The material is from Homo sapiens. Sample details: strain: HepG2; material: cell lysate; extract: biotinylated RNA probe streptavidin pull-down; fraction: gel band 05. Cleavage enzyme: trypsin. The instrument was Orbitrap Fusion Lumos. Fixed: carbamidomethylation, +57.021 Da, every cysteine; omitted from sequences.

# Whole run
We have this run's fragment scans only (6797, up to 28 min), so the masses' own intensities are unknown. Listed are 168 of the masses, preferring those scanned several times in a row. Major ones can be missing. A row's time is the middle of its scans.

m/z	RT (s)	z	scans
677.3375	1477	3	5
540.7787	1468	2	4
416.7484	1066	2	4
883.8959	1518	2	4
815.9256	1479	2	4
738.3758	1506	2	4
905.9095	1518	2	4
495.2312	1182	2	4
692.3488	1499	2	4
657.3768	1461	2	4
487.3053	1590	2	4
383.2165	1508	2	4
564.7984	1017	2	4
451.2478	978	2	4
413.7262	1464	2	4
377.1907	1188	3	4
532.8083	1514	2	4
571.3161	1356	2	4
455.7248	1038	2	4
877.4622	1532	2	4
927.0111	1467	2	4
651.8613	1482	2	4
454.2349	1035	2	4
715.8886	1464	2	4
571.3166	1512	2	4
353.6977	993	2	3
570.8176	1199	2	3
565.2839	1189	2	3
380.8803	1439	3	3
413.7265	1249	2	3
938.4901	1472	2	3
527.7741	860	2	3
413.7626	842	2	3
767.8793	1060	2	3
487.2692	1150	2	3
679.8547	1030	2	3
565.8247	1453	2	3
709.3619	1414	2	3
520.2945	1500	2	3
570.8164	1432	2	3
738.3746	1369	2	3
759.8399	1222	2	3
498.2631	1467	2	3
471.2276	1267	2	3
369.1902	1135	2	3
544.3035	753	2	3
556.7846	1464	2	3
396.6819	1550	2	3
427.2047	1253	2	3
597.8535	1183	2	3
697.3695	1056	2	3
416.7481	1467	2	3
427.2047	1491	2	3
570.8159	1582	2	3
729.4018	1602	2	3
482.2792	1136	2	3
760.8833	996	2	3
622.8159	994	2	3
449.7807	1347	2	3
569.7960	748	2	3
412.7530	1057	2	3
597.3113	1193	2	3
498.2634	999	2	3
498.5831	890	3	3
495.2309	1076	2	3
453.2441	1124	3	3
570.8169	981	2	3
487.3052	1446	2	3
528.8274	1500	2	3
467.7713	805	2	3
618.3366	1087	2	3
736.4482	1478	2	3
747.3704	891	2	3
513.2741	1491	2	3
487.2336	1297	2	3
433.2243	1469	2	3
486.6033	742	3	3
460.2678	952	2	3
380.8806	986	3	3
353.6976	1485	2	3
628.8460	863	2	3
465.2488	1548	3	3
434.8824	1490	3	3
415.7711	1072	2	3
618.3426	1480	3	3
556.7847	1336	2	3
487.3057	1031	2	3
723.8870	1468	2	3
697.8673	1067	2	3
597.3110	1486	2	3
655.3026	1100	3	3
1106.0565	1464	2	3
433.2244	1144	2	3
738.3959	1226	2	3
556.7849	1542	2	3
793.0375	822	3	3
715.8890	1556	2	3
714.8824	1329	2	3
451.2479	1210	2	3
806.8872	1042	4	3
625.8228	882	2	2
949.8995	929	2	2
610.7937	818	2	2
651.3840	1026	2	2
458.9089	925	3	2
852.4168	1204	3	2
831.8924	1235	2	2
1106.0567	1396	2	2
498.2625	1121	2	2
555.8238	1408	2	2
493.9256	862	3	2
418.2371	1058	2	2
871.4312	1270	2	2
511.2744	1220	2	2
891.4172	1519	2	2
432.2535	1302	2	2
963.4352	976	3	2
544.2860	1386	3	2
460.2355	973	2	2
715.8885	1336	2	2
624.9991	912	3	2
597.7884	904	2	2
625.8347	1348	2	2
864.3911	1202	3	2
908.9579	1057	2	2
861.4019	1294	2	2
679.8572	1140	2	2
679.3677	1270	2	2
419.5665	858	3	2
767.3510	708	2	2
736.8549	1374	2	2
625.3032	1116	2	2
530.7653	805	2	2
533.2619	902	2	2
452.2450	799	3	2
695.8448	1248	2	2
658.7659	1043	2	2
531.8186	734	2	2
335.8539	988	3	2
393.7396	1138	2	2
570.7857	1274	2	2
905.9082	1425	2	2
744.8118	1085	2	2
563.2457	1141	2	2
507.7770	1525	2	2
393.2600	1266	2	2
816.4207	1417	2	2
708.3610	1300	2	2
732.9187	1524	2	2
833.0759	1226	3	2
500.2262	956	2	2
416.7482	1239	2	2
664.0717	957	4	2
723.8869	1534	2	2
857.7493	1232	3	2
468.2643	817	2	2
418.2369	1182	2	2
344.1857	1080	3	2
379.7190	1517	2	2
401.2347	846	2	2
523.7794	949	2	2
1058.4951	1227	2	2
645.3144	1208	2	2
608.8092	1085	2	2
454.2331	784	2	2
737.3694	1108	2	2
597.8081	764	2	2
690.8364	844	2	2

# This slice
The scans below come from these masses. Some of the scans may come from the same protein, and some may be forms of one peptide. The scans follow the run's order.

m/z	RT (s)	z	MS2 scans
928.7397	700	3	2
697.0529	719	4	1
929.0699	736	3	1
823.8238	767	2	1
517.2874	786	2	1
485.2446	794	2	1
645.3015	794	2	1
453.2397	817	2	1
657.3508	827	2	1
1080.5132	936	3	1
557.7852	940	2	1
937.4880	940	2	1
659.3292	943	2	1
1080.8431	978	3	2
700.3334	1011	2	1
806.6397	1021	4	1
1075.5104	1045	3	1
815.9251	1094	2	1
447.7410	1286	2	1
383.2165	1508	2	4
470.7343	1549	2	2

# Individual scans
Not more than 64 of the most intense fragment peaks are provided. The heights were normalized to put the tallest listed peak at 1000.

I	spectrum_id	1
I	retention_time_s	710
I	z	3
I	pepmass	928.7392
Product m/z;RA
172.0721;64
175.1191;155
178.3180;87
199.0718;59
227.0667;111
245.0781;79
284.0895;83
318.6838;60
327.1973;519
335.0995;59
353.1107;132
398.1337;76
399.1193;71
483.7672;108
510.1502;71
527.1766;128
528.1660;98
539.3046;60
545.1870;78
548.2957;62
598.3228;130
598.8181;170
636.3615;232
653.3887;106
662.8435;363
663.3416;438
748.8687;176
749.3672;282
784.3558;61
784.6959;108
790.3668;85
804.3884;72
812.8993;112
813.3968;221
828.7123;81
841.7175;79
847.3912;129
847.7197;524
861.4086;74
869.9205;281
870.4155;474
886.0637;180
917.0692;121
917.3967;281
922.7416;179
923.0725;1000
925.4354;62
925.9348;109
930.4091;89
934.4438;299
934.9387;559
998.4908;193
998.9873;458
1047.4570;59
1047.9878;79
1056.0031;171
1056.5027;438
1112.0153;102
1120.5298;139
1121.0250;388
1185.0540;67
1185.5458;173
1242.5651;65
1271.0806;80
Fragment matches: {"int. GN": 172.0721, "y(1)": 175.1191, "b(2)-H2O": 227.0667, "b(2)": 245.0781, "b(3)-H2O": 284.0895, "y(5)-NH3++": 318.6838, "y(5)++": 327.1973, "b(4)-H2O": 398.1337, "b(4)-NH3": 399.1193, "y(8)++": 483.7672, "b(5)-H2O": 527.1766, "b(5)-NH3": 528.1660, "y(4)-NH3": 539.3046, "b(5)": 545.1870, "y(10)++": 598.3228, "y(5)-NH3": 636.3615, "y(5)": 653.3887, "y(11)++": 662.8435, "y(11)++ M+1": 663.3416, "y(13)++": 748.8687, "y(13)++ M+1": 749.3672, "y(14)-NH3++": 804.3884, "y(14)++": 812.8993, "y(22)+++": 847.3912, "y(15)-NH3++": 861.4086, "y(15)++": 869.9205, "y(15)++ M+1": 870.4155, "prec-H2O+++": 922.7416, "prec-NH3+++": 923.0725, "y(16)-H2O++": 925.4354, "y(16)-NH3++": 925.9348, "y(16)++": 934.4438, "y(16)++ M+1": 934.9387, "y(17)++": 998.4908, "y(18)++": 1056.0031, "y(19)-NH3++": 1112.0153, "y(19)++": 1120.5298, "y(20)++": 1185.0540, "y(20)++ M+1": 1185.5458}
Assignment: EDGNEEDKENQGDETQGQQPPQRR
Conf.: secure, 99%
From: Y-box-binding protein 1 (YBX1, P67809)

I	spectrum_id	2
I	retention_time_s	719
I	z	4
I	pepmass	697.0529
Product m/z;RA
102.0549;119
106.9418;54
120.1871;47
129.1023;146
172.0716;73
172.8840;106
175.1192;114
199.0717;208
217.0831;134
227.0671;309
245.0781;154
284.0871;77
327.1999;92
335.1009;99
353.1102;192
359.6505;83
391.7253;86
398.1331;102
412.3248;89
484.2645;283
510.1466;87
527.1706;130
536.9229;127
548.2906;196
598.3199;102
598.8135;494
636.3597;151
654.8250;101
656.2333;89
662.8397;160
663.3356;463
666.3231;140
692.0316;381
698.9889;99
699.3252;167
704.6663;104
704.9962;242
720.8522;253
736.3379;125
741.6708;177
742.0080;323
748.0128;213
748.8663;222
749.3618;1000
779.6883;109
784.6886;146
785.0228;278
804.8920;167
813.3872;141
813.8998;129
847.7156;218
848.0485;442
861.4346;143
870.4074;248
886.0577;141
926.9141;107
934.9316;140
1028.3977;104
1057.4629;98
Against scan 1, the neutral mass is about 0.99 Da heavier. Shared peaks include scan 1's b(2), y(1) and y(5)++. Moved by the same mass, divided by the ion's charge: scan 1's y(8)++ to 484.2645, y(10)++ to 598.8135, y(11)++ to 663.3356, y(13)++ to 749.3618, y(14)++ to 813.3872.
Fragment matches: {"a(1)": 102.0549, "int. GN": 172.0716, "y(1)": 175.1192, "a(2)": 217.0831, "b(2)-H2O": 227.0671, "b(2)": 245.0781, "b(3)-H2O": 284.0871, "y(5)++": 327.1999, "b(4)-H2O": 398.1331, "y(8)++": 484.2645, "b(5)-H2O": 527.1706, "y(9)++": 548.2906, "y(10)++": 598.8135, "y(5)-NH3": 636.3597, "y(11)-NH3++": 654.8250, "y(11)++": 663.3356, "y(17)+++": 666.3231, "y(18)+++": 704.6663, "y(18)+++ M+1": 704.9962, "y(12)++": 720.8522, "y(13)++": 749.3618, "y(14)++": 813.3872, "y(22)+++": 847.7156, "y(22)+++ M+1": 848.0485, "y(15)++": 870.4074, "y(23)+++": 886.0577, "y(16)++": 934.9316, "b(9)-H2O": 1028.3977}
Assignment: EDGNEEDKENQGDETQGQQ(deam)PPQRR
Conf.: uncertain, 60%
Runners-up: EDGNEEDKENQGDETQGQ(deam)QPPQRR - outside chance, 30%; EDGNEEDKENQGDETQ(deam)GQQPPQRR - outside chance, 5%
From: Y-box-binding protein 1 (YBX1, P67809)

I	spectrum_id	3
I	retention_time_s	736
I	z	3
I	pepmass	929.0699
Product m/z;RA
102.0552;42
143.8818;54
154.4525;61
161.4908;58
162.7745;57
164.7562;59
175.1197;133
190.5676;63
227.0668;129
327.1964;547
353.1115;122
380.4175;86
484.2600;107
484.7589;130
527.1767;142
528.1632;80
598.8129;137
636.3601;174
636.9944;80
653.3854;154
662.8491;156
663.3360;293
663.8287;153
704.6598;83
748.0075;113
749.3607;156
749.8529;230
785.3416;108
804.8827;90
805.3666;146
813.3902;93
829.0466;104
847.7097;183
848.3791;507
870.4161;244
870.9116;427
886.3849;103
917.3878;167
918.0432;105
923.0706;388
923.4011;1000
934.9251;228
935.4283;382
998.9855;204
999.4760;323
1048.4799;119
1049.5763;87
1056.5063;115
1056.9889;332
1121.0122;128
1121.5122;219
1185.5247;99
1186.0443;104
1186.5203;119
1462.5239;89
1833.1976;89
Compared with scan 1, the neutral mass is about 0.99 Da heavier. Recurring here: scan 1's y(1), y(5) and y(5)++. Moved by the same mass, divided by the ion's charge: scan 1's y(8)++ to 484.2600, y(10)++ to 598.8129, y(11)++ to 663.3360, y(13)++ to 749.3607, y(14)++ to 813.3902.
Fragment matches: {"a(1)": 102.0552, "y(1)": 175.1197, "b(2)-H2O": 227.0668, "y(5)++": 327.1964, "y(8)++": 484.2600, "y(8)++ M+1": 484.7589, "b(5)-H2O": 527.1767, "b(5)-NH3": 528.1632, "y(10)++": 598.8129, "y(5)-NH3": 636.3601, "y(5)": 653.3854, "y(11)++": 663.3360, "y(13)++": 749.3607, "y(14)-NH3++": 804.8827, "y(14)++": 813.3902, "y(15)++": 870.4161, "y(15)++ M+1": 870.9116, "prec-H2O+++": 923.0706, "prec-NH3+++": 923.4011, "y(16)++": 934.9251, "y(16)++ M+1": 935.4283, "y(17)++": 998.9855, "y(18)++": 1056.5063, "y(19)++": 1121.0122, "y(19)++ M+1": 1121.5122, "y(20)++": 1185.5247}
Assignment: EDGNEEDKENQGDETQGQQ(deam)PPQRR
Conf.: favoured, 70%
Runners-up: EDGNEEDKENQGDETQGQ(deam)QPPQRR - outside chance, 20%
From: Y-box-binding protein 1 (YBX1, P67809)

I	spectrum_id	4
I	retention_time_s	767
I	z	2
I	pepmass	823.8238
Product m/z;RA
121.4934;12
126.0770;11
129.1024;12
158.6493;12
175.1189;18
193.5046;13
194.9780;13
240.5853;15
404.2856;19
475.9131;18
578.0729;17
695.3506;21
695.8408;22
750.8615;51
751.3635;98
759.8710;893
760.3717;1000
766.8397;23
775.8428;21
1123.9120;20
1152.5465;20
Fragment matches: no ion series assigned
Assignment: unassigned

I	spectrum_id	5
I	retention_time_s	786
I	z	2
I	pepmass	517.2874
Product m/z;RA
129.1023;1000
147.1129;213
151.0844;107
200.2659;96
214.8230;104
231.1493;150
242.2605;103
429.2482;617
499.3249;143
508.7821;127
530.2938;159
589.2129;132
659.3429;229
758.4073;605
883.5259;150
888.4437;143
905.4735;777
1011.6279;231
Fragment matches: {"y(1)-H2O": 129.1023, "y(1)": 147.1129, "y(4)": 429.2482, "prec-NH3++": 508.7821, "y(5)": 530.2938, "y(6)": 659.3429, "y(7)": 758.4073, "y(8)-NH3": 888.4437, "y(8)": 905.4735}
Assignment: KFVETPGQK
Conf.: secure, 99%
From: Lupus La protein (SSB, P05455)

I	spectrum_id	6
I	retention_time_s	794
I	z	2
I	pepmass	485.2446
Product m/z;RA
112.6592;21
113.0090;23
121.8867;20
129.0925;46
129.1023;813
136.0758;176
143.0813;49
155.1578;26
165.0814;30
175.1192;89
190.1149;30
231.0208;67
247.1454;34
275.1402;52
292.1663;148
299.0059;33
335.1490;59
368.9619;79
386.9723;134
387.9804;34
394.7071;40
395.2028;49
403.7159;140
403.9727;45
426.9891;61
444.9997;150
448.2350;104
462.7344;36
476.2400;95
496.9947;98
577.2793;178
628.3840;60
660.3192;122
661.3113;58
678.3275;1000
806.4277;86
Fragment matches: {"Y immonium": 136.0758, "y(1)": 175.1192, "b(2)-NH3": 275.1402, "b(2)": 292.1663, "y(2)": 335.1490, "y(6)-H2O++": 394.7071, "y(6)-NH3++": 395.2028, "y(6)++": 403.7159, "y(3)": 448.2350, "prec-H2O++": 476.2400, "y(4)": 577.2793, "y(5)-H2O": 660.3192, "y(5)": 678.3275, "y(6)": 806.4277}
Assignment: YKTELCR
Conf.: secure, 99%
From: mRNA decay activator protein ZFP36L1 (ZFP36L1, Q07352) (or a close relative)

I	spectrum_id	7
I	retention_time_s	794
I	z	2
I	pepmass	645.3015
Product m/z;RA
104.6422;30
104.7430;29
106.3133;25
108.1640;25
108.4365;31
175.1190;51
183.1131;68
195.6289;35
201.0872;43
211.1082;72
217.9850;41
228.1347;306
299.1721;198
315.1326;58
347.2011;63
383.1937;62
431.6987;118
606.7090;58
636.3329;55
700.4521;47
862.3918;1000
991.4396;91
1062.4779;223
Fragment matches: {"y(1)": 175.1190, "int. AE": 201.0872, "b(2)-NH3": 211.1082, "b(2)": 228.1347, "b(3)": 299.1721, "int. NAE": 315.1326, "y(3)": 347.2011, "y(8)++": 431.6987, "y(8)": 862.3918, "y(9)": 991.4396, "y(10)": 1062.4779}
Assignment: INAEPSESDTAR
Conf.: probable, 90%
From: Cytosolic carboxypeptidase 1 (AGTPBP1, Q9UPW5)

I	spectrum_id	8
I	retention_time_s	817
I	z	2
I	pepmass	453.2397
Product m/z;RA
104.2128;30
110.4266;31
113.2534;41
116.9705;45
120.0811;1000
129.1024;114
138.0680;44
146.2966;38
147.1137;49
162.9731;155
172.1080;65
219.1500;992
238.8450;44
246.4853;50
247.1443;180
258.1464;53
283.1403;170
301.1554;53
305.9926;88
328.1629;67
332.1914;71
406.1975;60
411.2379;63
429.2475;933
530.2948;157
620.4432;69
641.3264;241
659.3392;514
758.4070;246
Against scan 5, this peptide measures about 128.10 Da lighter. Shared peaks include that scan's y(1), y(4), y(5), y(6) and y(7).
Fragment matches: {"F immonium": 120.0811, "y(1)-H2O": 129.1024, "y(1)": 147.1137, "a(2)": 219.1500, "b(2)": 247.1443, "y(2)-NH3": 258.1464, "int. PGQ": 283.1403, "y(3)": 332.1914, "y(4)-H2O": 411.2379, "y(4)": 429.2475, "y(5)": 530.2948, "y(6)-H2O": 641.3264, "y(6)": 659.3392, "y(7)": 758.4070}
Assignment: FVETPGQK
Conf.: secure, 99%
From: Lupus La protein (SSB, P05455)

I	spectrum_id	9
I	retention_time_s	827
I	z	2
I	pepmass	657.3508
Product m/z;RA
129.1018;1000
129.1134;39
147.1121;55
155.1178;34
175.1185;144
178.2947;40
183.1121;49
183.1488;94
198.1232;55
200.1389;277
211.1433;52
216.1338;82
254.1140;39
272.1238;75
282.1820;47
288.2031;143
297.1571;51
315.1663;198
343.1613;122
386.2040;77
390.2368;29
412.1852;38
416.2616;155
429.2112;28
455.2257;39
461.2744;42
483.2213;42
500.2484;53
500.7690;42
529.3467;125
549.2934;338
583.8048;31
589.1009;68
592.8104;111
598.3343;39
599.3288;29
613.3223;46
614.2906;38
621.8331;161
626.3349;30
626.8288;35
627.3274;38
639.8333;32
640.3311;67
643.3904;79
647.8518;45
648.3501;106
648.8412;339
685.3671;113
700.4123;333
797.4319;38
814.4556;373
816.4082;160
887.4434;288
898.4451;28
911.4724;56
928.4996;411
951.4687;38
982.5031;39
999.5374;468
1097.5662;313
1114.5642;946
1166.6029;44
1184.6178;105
Fragment matches: {"R immonium": 129.1134, "y(1)": 175.1185, "b(2)-NH3": 183.1121, "b(2)": 200.1389, "y(2)": 288.2031, "b(3)-H2O": 297.1571, "b(3)": 315.1663, "b(4)": 386.2040, "y(3)": 416.2616, "int. KDAN": 429.2112, "b(5)-NH3": 483.2213, "b(5)": 500.2484, "y(4)": 529.3467, "y(11)-NH3++": 613.3223, "b(6)": 614.2906, "y(11)++": 621.8331, "y(5)": 643.3904, "prec-H2O++": 648.3501, "prec-NH3++": 648.8412, "y(6)": 700.4123, "y(7)-NH3": 797.4319, "y(7)": 814.4556, "b(9)": 898.4451, "y(8)-NH3": 911.4724, "y(8)": 928.4996, "y(9)-NH3": 982.5031, "y(9)": 999.5374, "y(10)": 1114.5642}
Assignment: AKDANNGNLQLR
Conf.: secure, 99%
From: Lupus La protein (SSB, P05455)
Likely interfering peptide: KSPLAMSHASGVK (2+, m/z 656.86): y(1) 147.1121, b(2) 216.1338, y(4) 390.2368, y(5) 461.2744, y(6) 598.3343, y(7) 685.3671, y(8) 816.4082, y(9) 887.4434, b(12) 1166.6029, y(12) 1184.6178

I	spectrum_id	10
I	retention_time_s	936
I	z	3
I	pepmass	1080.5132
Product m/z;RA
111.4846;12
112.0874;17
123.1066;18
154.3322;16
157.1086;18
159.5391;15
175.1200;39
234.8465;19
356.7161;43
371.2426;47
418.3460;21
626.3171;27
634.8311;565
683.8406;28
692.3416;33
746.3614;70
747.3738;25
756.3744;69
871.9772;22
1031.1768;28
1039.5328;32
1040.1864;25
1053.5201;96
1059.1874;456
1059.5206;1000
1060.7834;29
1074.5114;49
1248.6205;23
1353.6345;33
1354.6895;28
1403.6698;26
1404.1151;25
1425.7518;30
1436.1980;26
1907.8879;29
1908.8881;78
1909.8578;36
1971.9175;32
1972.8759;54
Fragment matches: {"R-NH3 immonium": 112.0874, "y(1)-H2O": 157.1086, "y(1)": 175.1200, "y(6)++": 356.7161, "y(3)": 371.2426, "y(12)-NH3++": 626.3171, "y(12)++": 634.8311, "y(13)++": 692.3416, "b(6)": 746.3614, "y(15)-H2O++": 747.3738, "y(15)++": 756.3744, "b(9)": 1039.5328, "prec-CH4SO+++": 1059.1874, "prec-CH4SO+++ M+1": 1059.5206, "prec-H2O+++": 1074.5114, "b(18)-CH4SO": 1907.8879, "b(18)": 1971.9175}
Assignment: RPQYSNPPVQGEVM(ox)EGADNQGAGEQGRPVR
Conf.: probable, 90%
From: Y-box-binding protein 1 (YBX1, P67809)

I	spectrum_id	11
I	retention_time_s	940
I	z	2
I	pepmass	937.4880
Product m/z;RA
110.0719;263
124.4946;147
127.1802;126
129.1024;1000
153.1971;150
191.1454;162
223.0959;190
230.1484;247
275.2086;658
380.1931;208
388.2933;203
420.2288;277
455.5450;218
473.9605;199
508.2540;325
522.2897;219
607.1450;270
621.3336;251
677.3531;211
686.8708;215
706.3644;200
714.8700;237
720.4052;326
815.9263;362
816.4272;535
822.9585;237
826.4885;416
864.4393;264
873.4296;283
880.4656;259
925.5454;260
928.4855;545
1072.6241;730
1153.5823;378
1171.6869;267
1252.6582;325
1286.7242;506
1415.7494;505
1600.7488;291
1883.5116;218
Fragment matches: {"H immonium": 110.0719, "y(1)-H2O": 129.1024, "y(2)": 275.2086, "y(3)": 388.2933, "y(14)++": 822.9585, "y(7)": 826.4885, "b(15)++": 864.4393, "y(15)++": 880.4656, "y(8)": 925.5454, "prec-H2O++": 928.4855, "y(9)": 1072.6241, "y(10)": 1171.6869, "y(11)": 1286.7242, "y(12)": 1415.7494}
Assignment: NDTKEDVFVHQ(deam)TAIKK
Conf.: probable, 95%
From: Y-box-binding protein 1 (YBX1, P67809) (or a close relative)

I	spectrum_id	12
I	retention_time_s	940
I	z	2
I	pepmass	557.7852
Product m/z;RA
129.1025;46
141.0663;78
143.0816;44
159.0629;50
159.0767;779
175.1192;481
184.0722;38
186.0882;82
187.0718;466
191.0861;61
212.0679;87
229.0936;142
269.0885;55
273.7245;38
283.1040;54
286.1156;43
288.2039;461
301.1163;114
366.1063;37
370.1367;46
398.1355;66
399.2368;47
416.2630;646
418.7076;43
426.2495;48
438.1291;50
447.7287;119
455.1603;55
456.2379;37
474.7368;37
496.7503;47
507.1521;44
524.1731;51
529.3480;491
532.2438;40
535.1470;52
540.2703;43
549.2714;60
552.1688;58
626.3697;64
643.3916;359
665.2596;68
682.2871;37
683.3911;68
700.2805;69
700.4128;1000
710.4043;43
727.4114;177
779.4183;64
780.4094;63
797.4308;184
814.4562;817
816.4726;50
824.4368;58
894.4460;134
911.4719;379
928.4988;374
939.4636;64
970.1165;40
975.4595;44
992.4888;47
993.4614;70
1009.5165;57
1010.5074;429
Compared with scan 9, this peptide measures about 199.13 Da lighter. The peaks in common include that scan's y(1), y(2), y(3), y(4), y(5), y(6), y(7) and y(8). Shifted by that mass: scan 9's b(4) to 187.0718 (b(2) here), b(5) to 301.1163 (b(3) here).
Fragment matches: {"a(2)": 159.0767, "y(1)": 175.1192, "int. AN": 186.0882, "b(2)": 187.0718, "int. NN": 229.0936, "b(3)-H2O": 283.1040, "int. NNG": 286.1156, "y(2)": 288.2039, "b(3)": 301.1163, "b(4)-NH3": 398.1355, "y(3)-NH3": 399.2368, "y(3)": 416.2630, "y(8)-NH3++": 456.2379, "y(4)": 529.3480, "prec-NH3++": 549.2714, "y(5)-NH3": 626.3697, "y(5)": 643.3916, "b(7)-NH3": 682.2871, "y(6)-NH3": 683.3911, "y(6)": 700.4128, "y(7)-NH3": 797.4308, "y(7)": 814.4562, "y(8)-NH3": 911.4719, "y(8)": 928.4988}
Assignment: DANNGNLQLR
Conf.: secure, 99%
From: Lupus La protein (SSB, P05455)

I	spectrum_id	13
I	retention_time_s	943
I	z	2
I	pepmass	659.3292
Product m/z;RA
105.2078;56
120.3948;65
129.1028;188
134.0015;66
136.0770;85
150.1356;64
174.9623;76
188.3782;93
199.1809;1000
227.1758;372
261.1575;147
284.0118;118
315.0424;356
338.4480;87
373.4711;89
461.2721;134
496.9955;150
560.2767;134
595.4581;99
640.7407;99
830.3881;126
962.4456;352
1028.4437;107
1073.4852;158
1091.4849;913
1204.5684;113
Fragment matches: {"y(1)-H2O": 129.1028, "a(2)": 199.1809, "b(2)": 227.1758, "y(2)": 261.1575, "y(4)": 461.2721, "y(7)-NH3": 830.3881, "y(8)": 962.4456, "y(9)-H2O": 1073.4852, "y(9)": 1091.4849, "y(10)": 1204.5684}
Assignment: IIEDQQ(deam)ESLNK
Conf.: probable, 85%
Runners-up: IIEDQ(deam)QESLNK - outside chance, 10%
From: Lupus La protein (SSB, P05455)

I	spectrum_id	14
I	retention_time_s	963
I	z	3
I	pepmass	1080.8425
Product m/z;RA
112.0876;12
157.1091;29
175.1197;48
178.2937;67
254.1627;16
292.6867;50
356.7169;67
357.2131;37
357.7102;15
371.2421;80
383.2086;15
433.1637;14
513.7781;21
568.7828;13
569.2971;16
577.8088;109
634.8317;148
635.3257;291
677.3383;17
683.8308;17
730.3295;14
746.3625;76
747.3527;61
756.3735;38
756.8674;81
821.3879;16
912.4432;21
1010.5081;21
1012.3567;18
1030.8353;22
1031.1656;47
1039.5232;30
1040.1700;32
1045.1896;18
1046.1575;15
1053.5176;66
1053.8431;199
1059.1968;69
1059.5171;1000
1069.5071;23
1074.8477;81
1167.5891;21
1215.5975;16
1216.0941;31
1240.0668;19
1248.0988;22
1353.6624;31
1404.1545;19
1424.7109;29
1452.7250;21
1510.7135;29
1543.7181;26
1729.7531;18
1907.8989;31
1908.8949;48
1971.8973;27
Compared with scan 10, this peptide measures about 0.99 Da heavier. The peaks in common include scan 10's b(6), b(18), y(1), y(3) and y(6)++. Moved by the same mass, divided by the ion's charge: that scan's y(12)++ to 635.3257, y(15)++ to 756.8674.
Fragment matches: {"R-NH3 immonium": 112.0876, "y(1)-H2O": 157.1091, "y(1)": 175.1197, "b(2)": 254.1627, "y(5)++": 292.6867, "y(6)++": 356.7169, "y(3)": 371.2421, "y(10)++": 513.7781, "y(11)-NH3++": 569.2971, "y(11)++": 577.8088, "y(12)++": 635.3257, "b(12)++": 677.3383, "y(13)-H2O++": 683.8308, "b(6)": 746.3625, "y(15)++": 756.8674, "y(16)++": 821.3879, "prec-CH4SO+++": 1059.5171, "prec-H2O+++": 1074.8477, "b(10)": 1167.5891, "y(24)-CH4SO++": 1216.0941, "y(24)++": 1248.0988, "b(12)": 1353.6624, "b(13)": 1452.7250, "b(18)-CH4SO": 1907.8989, "b(18)-CH4SO M+1": 1908.8949, "b(18)": 1971.8973}
Assignment: RPQYSNPPVQGEVM(ox)EGADN(deam)QGAGEQGRPVR
Conf.: probable, 90%
Runners-up: RPQYSNPPVQGEVM(ox)EGADNQ(deam)GAGEQGRPVR - outside chance, 5%
From: Y-box-binding protein 1 (YBX1, P67809)

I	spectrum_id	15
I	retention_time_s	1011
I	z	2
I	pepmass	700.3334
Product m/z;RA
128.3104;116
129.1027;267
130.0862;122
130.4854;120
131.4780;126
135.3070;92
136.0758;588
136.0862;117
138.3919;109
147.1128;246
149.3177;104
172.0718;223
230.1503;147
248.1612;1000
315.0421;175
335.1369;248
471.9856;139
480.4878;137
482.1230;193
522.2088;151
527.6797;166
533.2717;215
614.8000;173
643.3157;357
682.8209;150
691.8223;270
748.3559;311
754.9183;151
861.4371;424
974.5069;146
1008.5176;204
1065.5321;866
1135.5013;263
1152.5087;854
Fragment matches: {"y(1)-H2O": 129.1027, "y(1)-NH3": 130.0862, "Y immonium": 136.0758, "y(1)": 147.1128, "b(2)": 172.0718, "y(2)-H2O": 230.1503, "y(2)": 248.1612, "b(3)": 335.1369, "y(9)++": 533.2717, "y(10)++": 614.8000, "y(11)++": 643.3157, "prec-NH3++": 691.8223, "y(6)": 748.3559, "y(7)": 861.4371, "y(8)": 1008.5176, "y(9)": 1065.5321, "b(10)-NH3": 1135.5013, "b(10)": 1152.5087}
Assignment: NGYGFINRN(deam)DTK
Conf.: favoured, 70%
Runners-up: NGYGFIN(deam)RNDTK - outside chance, 25%
From: Y-box-binding protein 1 (YBX1, P67809) (or a close relative)

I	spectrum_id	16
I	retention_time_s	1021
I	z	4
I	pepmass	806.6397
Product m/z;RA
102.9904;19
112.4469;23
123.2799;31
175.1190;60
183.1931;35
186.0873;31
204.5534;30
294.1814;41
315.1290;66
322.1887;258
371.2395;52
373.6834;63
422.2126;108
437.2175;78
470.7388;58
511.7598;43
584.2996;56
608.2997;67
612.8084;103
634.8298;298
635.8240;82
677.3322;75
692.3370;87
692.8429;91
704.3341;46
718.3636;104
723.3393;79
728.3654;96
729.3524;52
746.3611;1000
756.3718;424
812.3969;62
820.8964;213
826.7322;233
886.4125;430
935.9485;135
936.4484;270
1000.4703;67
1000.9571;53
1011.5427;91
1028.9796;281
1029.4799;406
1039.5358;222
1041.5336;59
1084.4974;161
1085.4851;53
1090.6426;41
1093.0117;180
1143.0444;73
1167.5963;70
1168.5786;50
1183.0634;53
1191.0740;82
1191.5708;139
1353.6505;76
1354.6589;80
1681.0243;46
Against scan 10, the neutral mass is about 15.99 Da lighter. The peaks in common include scan 10's b(6), b(9), y(1), y(3), y(12)++, y(13)++ and y(15)++.
Fragment matches: {"y(1)": 175.1190, "int. QG": 186.0873, "int. PPV": 294.1814, "int. QGE": 315.1290, "y(3)": 371.2395, "b(6)++": 373.6834, "b(7)++": 422.2126, "b(8)++": 470.7388, "b(9)-NH3++": 511.7598, "b(10)++": 584.2996, "b(11)++": 612.8084, "y(12)++": 634.8298, "b(12)++": 677.3322, "y(13)++": 692.3370, "y(13)++ M+1": 692.8429, "b(13)-NH3++": 718.3636, "b(6)": 746.3611, "y(15)++": 756.3718, "y(16)++": 820.8964, "y(24)+++": 826.7322, "y(17)++": 886.4125, "y(18)++": 935.9485, "y(18)++ M+1": 936.4484, "y(19)++": 1000.4703, "a(9)": 1011.5427, "y(20)++": 1028.9796, "y(20)++ M+1": 1029.4799, "b(9)": 1039.5358, "y(21)-NH3++": 1084.4974, "y(21)++": 1093.0117, "b(10)": 1167.5963, "y(23)++": 1191.0740, "y(23)++ M+1": 1191.5708, "b(12)": 1353.6505, "b(12) M+1": 1354.6589}
Assignment: RPQYSNPPVQGEVMEGADNQGAGEQGRPVR
Conf.: probable, 90%
From: Y-box-binding protein 1 (YBX1, P67809)

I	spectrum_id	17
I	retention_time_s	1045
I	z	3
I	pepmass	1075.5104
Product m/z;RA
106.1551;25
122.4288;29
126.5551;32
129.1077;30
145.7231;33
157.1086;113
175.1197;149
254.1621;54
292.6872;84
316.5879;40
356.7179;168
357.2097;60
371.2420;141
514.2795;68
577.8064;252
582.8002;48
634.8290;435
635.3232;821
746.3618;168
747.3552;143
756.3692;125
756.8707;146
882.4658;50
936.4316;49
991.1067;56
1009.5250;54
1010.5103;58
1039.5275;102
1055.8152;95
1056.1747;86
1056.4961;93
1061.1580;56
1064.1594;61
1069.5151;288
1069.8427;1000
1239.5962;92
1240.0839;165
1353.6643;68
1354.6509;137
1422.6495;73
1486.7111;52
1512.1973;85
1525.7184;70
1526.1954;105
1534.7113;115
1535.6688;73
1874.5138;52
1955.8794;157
Relative to scan 16, the neutral mass is about 0.98 Da heavier. Recurring here: that scan's b(6), b(9), b(12), y(1) and y(3). Moved by the same mass, divided by the ion's charge: that scan's y(12)++ to 635.3232, y(15)++ to 756.8707, y(18)++ to 936.4316.
Fragment matches: {"y(1)-H2O": 157.1086, "y(1)": 175.1197, "b(2)": 254.1621, "y(5)++": 292.6872, "y(6)++": 356.7179, "y(3)": 371.2420, "y(11)++": 577.8064, "y(12)++": 635.3232, "b(6)": 746.3618, "y(15)++": 756.8707, "y(18)++": 936.4316, "y(10)-NH3": 1009.5250, "b(9)": 1039.5275, "prec-H2O+++": 1069.5151, "prec-NH3+++": 1069.8427, "y(24)++": 1240.0839, "b(12)": 1353.6643, "b(29)++": 1525.7184, "y(29)-NH3++": 1526.1954, "y(29)++": 1534.7113, "b(18)": 1955.8794}
Assignment: RPQYSNPPVQGEVMEGADN(deam)QGAGEQGRPVR
Conf.: uncertain, 60%
Runners-up: RPQYSNPPVQGEVMEGADNQGAGEQ(deam)GRPVR - outside chance, 20%
From: Y-box-binding protein 1 (YBX1, P67809), if the peptide is right

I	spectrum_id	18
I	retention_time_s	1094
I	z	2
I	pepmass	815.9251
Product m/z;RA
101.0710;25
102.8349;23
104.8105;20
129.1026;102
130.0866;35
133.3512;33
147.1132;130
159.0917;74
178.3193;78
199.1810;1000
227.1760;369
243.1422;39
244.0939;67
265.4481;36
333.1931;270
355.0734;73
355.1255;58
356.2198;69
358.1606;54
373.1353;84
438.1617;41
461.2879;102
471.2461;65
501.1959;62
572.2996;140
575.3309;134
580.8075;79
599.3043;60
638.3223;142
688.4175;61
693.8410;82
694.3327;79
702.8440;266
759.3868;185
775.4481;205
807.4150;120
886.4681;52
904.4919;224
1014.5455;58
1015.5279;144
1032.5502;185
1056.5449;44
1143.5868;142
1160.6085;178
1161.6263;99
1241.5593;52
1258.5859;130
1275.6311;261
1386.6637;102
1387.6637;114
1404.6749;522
Compared with scan 13, this peptide measures about 313.19 Da heavier. Recurring here: that scan's b(2). Moved by the same mass: that scan's y(8) to 1275.6311 (y(10) here), y(9) to 1404.6749 (y(11) here).
Fragment matches: {"Q immonium": 101.0710, "y(1)-H2O": 129.1026, "y(1)-NH3": 130.0866, "y(1)": 147.1132, "W immonium": 159.0917, "a(2)": 199.1810, "b(2)": 227.1760, "int. DQ": 244.0939, "y(2)": 333.1931, "int. EDQ-H2O": 355.1255, "b(3)": 356.2198, "int. IED": 358.1606, "int. EDQ": 373.1353, "y(3)": 461.2879, "b(4)": 471.2461, "int. EDQQ": 501.1959, "y(9)-NH3++": 572.2996, "y(4)": 575.3309, "y(9)++": 580.8075, "b(5)": 599.3043, "y(10)++": 638.3223, "y(5)": 688.4175, "y(11)-H2O++": 693.8410, "y(11)-NH3++": 694.3327, "y(11)++": 702.8440, "y(12)++": 759.3868, "y(6)": 775.4481, "prec-NH3++": 807.4150, "y(7)": 904.4919, "y(8)-H2O": 1014.5455, "y(8)-NH3": 1015.5279, "y(8)": 1032.5502, "y(9)-NH3": 1143.5868, "y(9)": 1160.6085, "y(10)": 1275.6311, "y(11)-H2O": 1386.6637, "y(11)-NH3": 1387.6637, "y(11)": 1404.6749}
Assignment: IIEDQQESLNKWK
Conf.: secure, 99%
From: Lupus La protein (SSB, P05455)

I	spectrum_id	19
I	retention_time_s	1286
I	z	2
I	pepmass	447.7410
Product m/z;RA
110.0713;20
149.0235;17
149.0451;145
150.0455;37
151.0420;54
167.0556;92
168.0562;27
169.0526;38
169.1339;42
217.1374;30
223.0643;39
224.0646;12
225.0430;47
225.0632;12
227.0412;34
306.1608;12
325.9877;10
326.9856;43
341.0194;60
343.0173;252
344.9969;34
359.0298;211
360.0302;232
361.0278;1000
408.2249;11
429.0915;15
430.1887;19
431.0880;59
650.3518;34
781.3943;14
Fragment matches: {"a(2)": 217.1374, "y(3)": 408.2249, "y(5)": 650.3518, "y(6)": 781.3943}
Assignment: LMLENFK
Conf.: probable, 90%
From: TATA box-binding protein-associated factor RNA polymerase I subunit C (TAF1C, Q15572)

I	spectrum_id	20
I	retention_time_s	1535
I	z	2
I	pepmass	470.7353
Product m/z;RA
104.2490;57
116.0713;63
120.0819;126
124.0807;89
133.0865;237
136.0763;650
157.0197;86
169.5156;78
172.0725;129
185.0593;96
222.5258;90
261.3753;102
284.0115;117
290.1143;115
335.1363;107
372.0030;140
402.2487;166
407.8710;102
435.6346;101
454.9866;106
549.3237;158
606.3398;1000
Fragment matches: {"F immonium": 120.0819, "Y immonium": 136.0763, "b(2)": 172.0725, "b(3)": 335.1363, "y(3)": 402.2487, "y(4)": 549.3237, "y(5)": 606.3398}
Assignment: NGYGFINR
Conf.: secure, 98%
From: Y-box-binding protein 1 (YBX1, P67809) (or a close relative)

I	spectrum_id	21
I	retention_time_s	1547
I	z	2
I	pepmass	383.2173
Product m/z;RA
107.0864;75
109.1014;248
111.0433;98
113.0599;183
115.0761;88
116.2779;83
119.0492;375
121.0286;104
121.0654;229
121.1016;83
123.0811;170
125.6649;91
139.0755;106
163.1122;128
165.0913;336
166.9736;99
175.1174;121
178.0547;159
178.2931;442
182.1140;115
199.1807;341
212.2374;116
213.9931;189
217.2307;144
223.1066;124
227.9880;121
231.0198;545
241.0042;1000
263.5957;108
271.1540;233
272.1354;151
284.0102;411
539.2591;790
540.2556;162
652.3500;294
Fragment matches: no ion series assigned
Assignment: none found

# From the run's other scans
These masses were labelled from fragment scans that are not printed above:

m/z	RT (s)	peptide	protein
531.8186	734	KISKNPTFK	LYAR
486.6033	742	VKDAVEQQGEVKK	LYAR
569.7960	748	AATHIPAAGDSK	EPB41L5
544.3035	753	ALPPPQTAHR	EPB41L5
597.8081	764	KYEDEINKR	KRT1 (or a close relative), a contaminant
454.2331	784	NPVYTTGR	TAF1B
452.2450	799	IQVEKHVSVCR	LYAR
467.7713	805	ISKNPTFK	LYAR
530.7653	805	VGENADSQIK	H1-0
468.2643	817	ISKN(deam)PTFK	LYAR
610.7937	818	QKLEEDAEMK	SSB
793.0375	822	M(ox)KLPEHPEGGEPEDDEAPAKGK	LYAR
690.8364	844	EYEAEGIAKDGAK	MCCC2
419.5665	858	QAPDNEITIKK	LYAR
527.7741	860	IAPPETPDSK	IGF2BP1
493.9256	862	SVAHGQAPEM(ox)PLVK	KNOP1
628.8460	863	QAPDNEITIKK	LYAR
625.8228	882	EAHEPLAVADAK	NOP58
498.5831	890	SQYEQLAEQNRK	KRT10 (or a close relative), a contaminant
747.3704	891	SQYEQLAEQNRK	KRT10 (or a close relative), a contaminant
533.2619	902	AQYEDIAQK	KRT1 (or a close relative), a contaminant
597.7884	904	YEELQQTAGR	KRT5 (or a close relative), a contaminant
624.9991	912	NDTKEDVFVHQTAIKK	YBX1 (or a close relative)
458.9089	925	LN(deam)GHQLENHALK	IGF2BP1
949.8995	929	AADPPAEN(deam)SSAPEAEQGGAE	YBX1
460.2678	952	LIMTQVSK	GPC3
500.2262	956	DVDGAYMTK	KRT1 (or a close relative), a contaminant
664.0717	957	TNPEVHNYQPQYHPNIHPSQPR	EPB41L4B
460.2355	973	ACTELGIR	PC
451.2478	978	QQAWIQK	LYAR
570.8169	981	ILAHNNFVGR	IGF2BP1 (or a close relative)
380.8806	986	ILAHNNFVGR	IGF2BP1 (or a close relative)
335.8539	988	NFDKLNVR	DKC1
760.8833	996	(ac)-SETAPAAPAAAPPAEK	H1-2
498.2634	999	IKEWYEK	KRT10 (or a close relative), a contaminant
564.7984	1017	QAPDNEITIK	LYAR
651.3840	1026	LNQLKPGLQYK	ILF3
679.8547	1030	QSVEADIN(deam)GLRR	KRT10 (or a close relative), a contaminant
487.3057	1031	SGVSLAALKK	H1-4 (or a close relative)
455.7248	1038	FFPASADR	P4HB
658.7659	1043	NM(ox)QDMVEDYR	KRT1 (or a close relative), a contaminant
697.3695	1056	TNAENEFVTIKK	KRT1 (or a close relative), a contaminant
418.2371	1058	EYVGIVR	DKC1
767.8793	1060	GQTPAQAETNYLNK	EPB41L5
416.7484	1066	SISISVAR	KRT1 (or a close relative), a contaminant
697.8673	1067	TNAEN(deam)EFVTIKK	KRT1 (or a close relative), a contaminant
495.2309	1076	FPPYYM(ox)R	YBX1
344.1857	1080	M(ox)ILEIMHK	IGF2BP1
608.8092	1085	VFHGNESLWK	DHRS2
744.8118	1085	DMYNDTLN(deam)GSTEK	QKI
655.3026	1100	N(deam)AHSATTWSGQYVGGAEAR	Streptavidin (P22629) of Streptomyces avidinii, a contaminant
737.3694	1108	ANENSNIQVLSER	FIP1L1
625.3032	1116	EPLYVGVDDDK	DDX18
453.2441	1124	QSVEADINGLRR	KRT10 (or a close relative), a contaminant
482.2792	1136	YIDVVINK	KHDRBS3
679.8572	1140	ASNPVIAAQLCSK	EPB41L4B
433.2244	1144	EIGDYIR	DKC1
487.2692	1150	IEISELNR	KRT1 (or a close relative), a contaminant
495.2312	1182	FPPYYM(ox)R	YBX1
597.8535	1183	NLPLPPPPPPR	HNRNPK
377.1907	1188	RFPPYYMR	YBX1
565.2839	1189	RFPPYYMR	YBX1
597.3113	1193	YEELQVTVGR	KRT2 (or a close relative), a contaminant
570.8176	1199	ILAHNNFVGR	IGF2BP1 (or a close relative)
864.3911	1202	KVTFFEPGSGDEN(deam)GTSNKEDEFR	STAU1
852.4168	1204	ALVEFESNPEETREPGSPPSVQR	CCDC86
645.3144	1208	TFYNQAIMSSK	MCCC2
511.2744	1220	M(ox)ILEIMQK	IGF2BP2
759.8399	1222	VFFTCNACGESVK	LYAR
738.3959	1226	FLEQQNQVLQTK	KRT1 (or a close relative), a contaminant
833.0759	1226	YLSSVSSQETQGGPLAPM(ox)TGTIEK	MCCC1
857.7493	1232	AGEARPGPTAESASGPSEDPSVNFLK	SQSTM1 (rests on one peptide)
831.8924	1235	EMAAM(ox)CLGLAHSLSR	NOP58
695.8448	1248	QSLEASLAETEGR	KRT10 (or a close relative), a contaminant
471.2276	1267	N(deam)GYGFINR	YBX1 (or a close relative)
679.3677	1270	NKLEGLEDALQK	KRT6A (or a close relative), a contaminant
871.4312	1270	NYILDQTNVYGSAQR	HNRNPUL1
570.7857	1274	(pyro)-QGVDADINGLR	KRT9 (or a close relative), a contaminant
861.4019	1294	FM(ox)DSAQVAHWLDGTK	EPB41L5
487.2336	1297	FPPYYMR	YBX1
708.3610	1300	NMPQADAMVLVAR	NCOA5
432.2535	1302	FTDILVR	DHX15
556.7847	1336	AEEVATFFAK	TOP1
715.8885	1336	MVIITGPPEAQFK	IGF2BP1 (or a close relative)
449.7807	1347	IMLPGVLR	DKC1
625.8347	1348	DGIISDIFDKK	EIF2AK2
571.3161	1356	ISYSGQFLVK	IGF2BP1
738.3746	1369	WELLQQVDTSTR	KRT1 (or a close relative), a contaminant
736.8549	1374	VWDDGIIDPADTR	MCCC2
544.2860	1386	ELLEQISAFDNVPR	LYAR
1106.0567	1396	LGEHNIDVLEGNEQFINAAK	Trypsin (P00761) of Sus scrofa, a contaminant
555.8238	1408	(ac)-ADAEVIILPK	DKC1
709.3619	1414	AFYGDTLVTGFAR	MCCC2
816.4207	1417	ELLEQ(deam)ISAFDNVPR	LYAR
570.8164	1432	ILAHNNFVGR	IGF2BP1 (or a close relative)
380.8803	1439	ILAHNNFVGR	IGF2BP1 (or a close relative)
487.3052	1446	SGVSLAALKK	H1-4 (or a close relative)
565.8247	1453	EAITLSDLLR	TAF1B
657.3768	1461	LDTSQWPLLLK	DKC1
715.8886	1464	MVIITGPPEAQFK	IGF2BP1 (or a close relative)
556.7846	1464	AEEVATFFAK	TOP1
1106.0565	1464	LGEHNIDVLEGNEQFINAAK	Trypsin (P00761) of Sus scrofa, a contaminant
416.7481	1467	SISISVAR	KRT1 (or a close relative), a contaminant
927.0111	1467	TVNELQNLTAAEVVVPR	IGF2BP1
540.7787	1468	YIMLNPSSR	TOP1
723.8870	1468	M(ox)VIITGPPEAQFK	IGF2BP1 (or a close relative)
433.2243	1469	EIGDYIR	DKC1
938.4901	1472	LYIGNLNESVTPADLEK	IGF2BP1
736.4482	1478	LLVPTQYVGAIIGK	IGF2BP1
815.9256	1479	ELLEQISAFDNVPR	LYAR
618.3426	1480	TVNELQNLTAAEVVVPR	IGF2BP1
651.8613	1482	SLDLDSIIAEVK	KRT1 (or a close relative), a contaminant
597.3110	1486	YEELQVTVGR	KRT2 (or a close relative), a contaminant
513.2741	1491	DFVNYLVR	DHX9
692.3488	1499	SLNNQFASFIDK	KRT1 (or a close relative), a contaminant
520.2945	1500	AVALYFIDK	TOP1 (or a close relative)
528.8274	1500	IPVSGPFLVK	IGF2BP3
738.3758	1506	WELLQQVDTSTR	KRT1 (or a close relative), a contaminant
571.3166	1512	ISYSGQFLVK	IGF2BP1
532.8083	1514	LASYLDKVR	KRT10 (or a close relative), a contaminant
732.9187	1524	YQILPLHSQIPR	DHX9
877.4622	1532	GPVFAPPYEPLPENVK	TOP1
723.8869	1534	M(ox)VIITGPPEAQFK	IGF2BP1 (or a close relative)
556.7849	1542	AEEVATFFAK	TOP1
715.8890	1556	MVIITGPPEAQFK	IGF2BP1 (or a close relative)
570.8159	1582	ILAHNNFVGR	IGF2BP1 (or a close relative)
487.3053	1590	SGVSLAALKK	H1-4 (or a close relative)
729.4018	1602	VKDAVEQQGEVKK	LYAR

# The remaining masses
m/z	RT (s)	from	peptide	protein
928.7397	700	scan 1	EDGNEEDKENQGDETQGQQPPQRR	YBX1
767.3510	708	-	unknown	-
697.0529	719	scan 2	EDGNEEDKENQGDETQGQQ(deam)PPQRR (site uncertain)	YBX1
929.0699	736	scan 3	EDGNEEDKENQGDETQGQQ(deam)PPQRR (site uncertain)	YBX1
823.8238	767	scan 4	unknown	-
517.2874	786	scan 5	KFVETPGQK	SSB
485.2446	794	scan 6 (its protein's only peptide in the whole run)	YKTELCR	ZFP36L1 (or a close relative) (rests on one peptide)
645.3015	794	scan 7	INAEPSESDTAR	AGTPBP1
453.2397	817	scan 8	FVETPGQK	SSB
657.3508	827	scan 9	AKDANNGNLQLR	SSB
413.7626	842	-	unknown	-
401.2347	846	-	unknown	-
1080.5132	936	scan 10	RPQYSNPPVQGEVM(ox)EGADNQGAGEQGRPVR	YBX1
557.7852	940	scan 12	DANNGNLQLR	SSB
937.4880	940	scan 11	NDTKEDVFVHQ(deam)TAIKK	YBX1 (or a close relative)
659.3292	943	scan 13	IIEDQQ(deam)ESLNK (site uncertain)	SSB
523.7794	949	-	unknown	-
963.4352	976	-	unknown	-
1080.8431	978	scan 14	RPQYSNPPVQGEVM(ox)EGADN(deam)QGAGEQGRPVR (site uncertain)	YBX1
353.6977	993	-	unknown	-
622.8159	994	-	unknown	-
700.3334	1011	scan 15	NGYGFINRN(deam)DTK (site uncertain)	YBX1 (or a close relative)
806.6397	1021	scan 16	RPQYSNPPVQGEVMEGADNQGAGEQGRPVR	YBX1
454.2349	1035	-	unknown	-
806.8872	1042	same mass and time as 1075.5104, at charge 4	RPQYSNPPVQGEVMEGADN(deam)QGAGEQGRPVR (uncertain)	YBX1, if the peptide is right
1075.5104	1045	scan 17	RPQYSNPPVQGEVMEGADN(deam)QGAGEQGRPVR (uncertain)	YBX1, if the peptide is right
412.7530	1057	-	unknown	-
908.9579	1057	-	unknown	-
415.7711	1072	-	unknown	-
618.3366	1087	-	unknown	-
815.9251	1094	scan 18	IIEDQQESLNKWK	SSB
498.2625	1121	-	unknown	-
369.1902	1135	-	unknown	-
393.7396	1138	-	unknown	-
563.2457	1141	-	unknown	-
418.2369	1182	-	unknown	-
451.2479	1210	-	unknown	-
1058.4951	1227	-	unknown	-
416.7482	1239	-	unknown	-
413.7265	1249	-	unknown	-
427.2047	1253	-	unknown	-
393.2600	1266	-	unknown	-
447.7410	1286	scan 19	LMLENFK	TAF1C
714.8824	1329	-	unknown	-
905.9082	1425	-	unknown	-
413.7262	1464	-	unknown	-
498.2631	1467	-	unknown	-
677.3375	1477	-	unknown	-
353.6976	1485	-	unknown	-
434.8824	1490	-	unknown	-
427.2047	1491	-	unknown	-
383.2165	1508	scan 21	unknown	-
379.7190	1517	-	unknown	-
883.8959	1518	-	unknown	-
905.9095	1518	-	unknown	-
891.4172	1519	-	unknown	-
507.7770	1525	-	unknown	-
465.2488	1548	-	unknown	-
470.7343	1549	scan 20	NGYGFINR	YBX1 (or a close relative)
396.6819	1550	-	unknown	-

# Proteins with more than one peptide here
- Scans 1, 2, 3, 10, 11, 14, 15, 16 and 20: 5 peptides of Y-box-binding protein 1 (YBX1, P67809). These scans cover residues 70-93, 205-234 and 257-280 of its 324 residues. 3 of the peptides could also come from a close relative. Scan 17 may belong here too.
- Scans 5, 8, 9, 12, 13 and 18: 6 peptides of Lupus La protein (SSB, P05455). These scans cover residues 166-174, 286-297 and 318-330 of its 408 residues.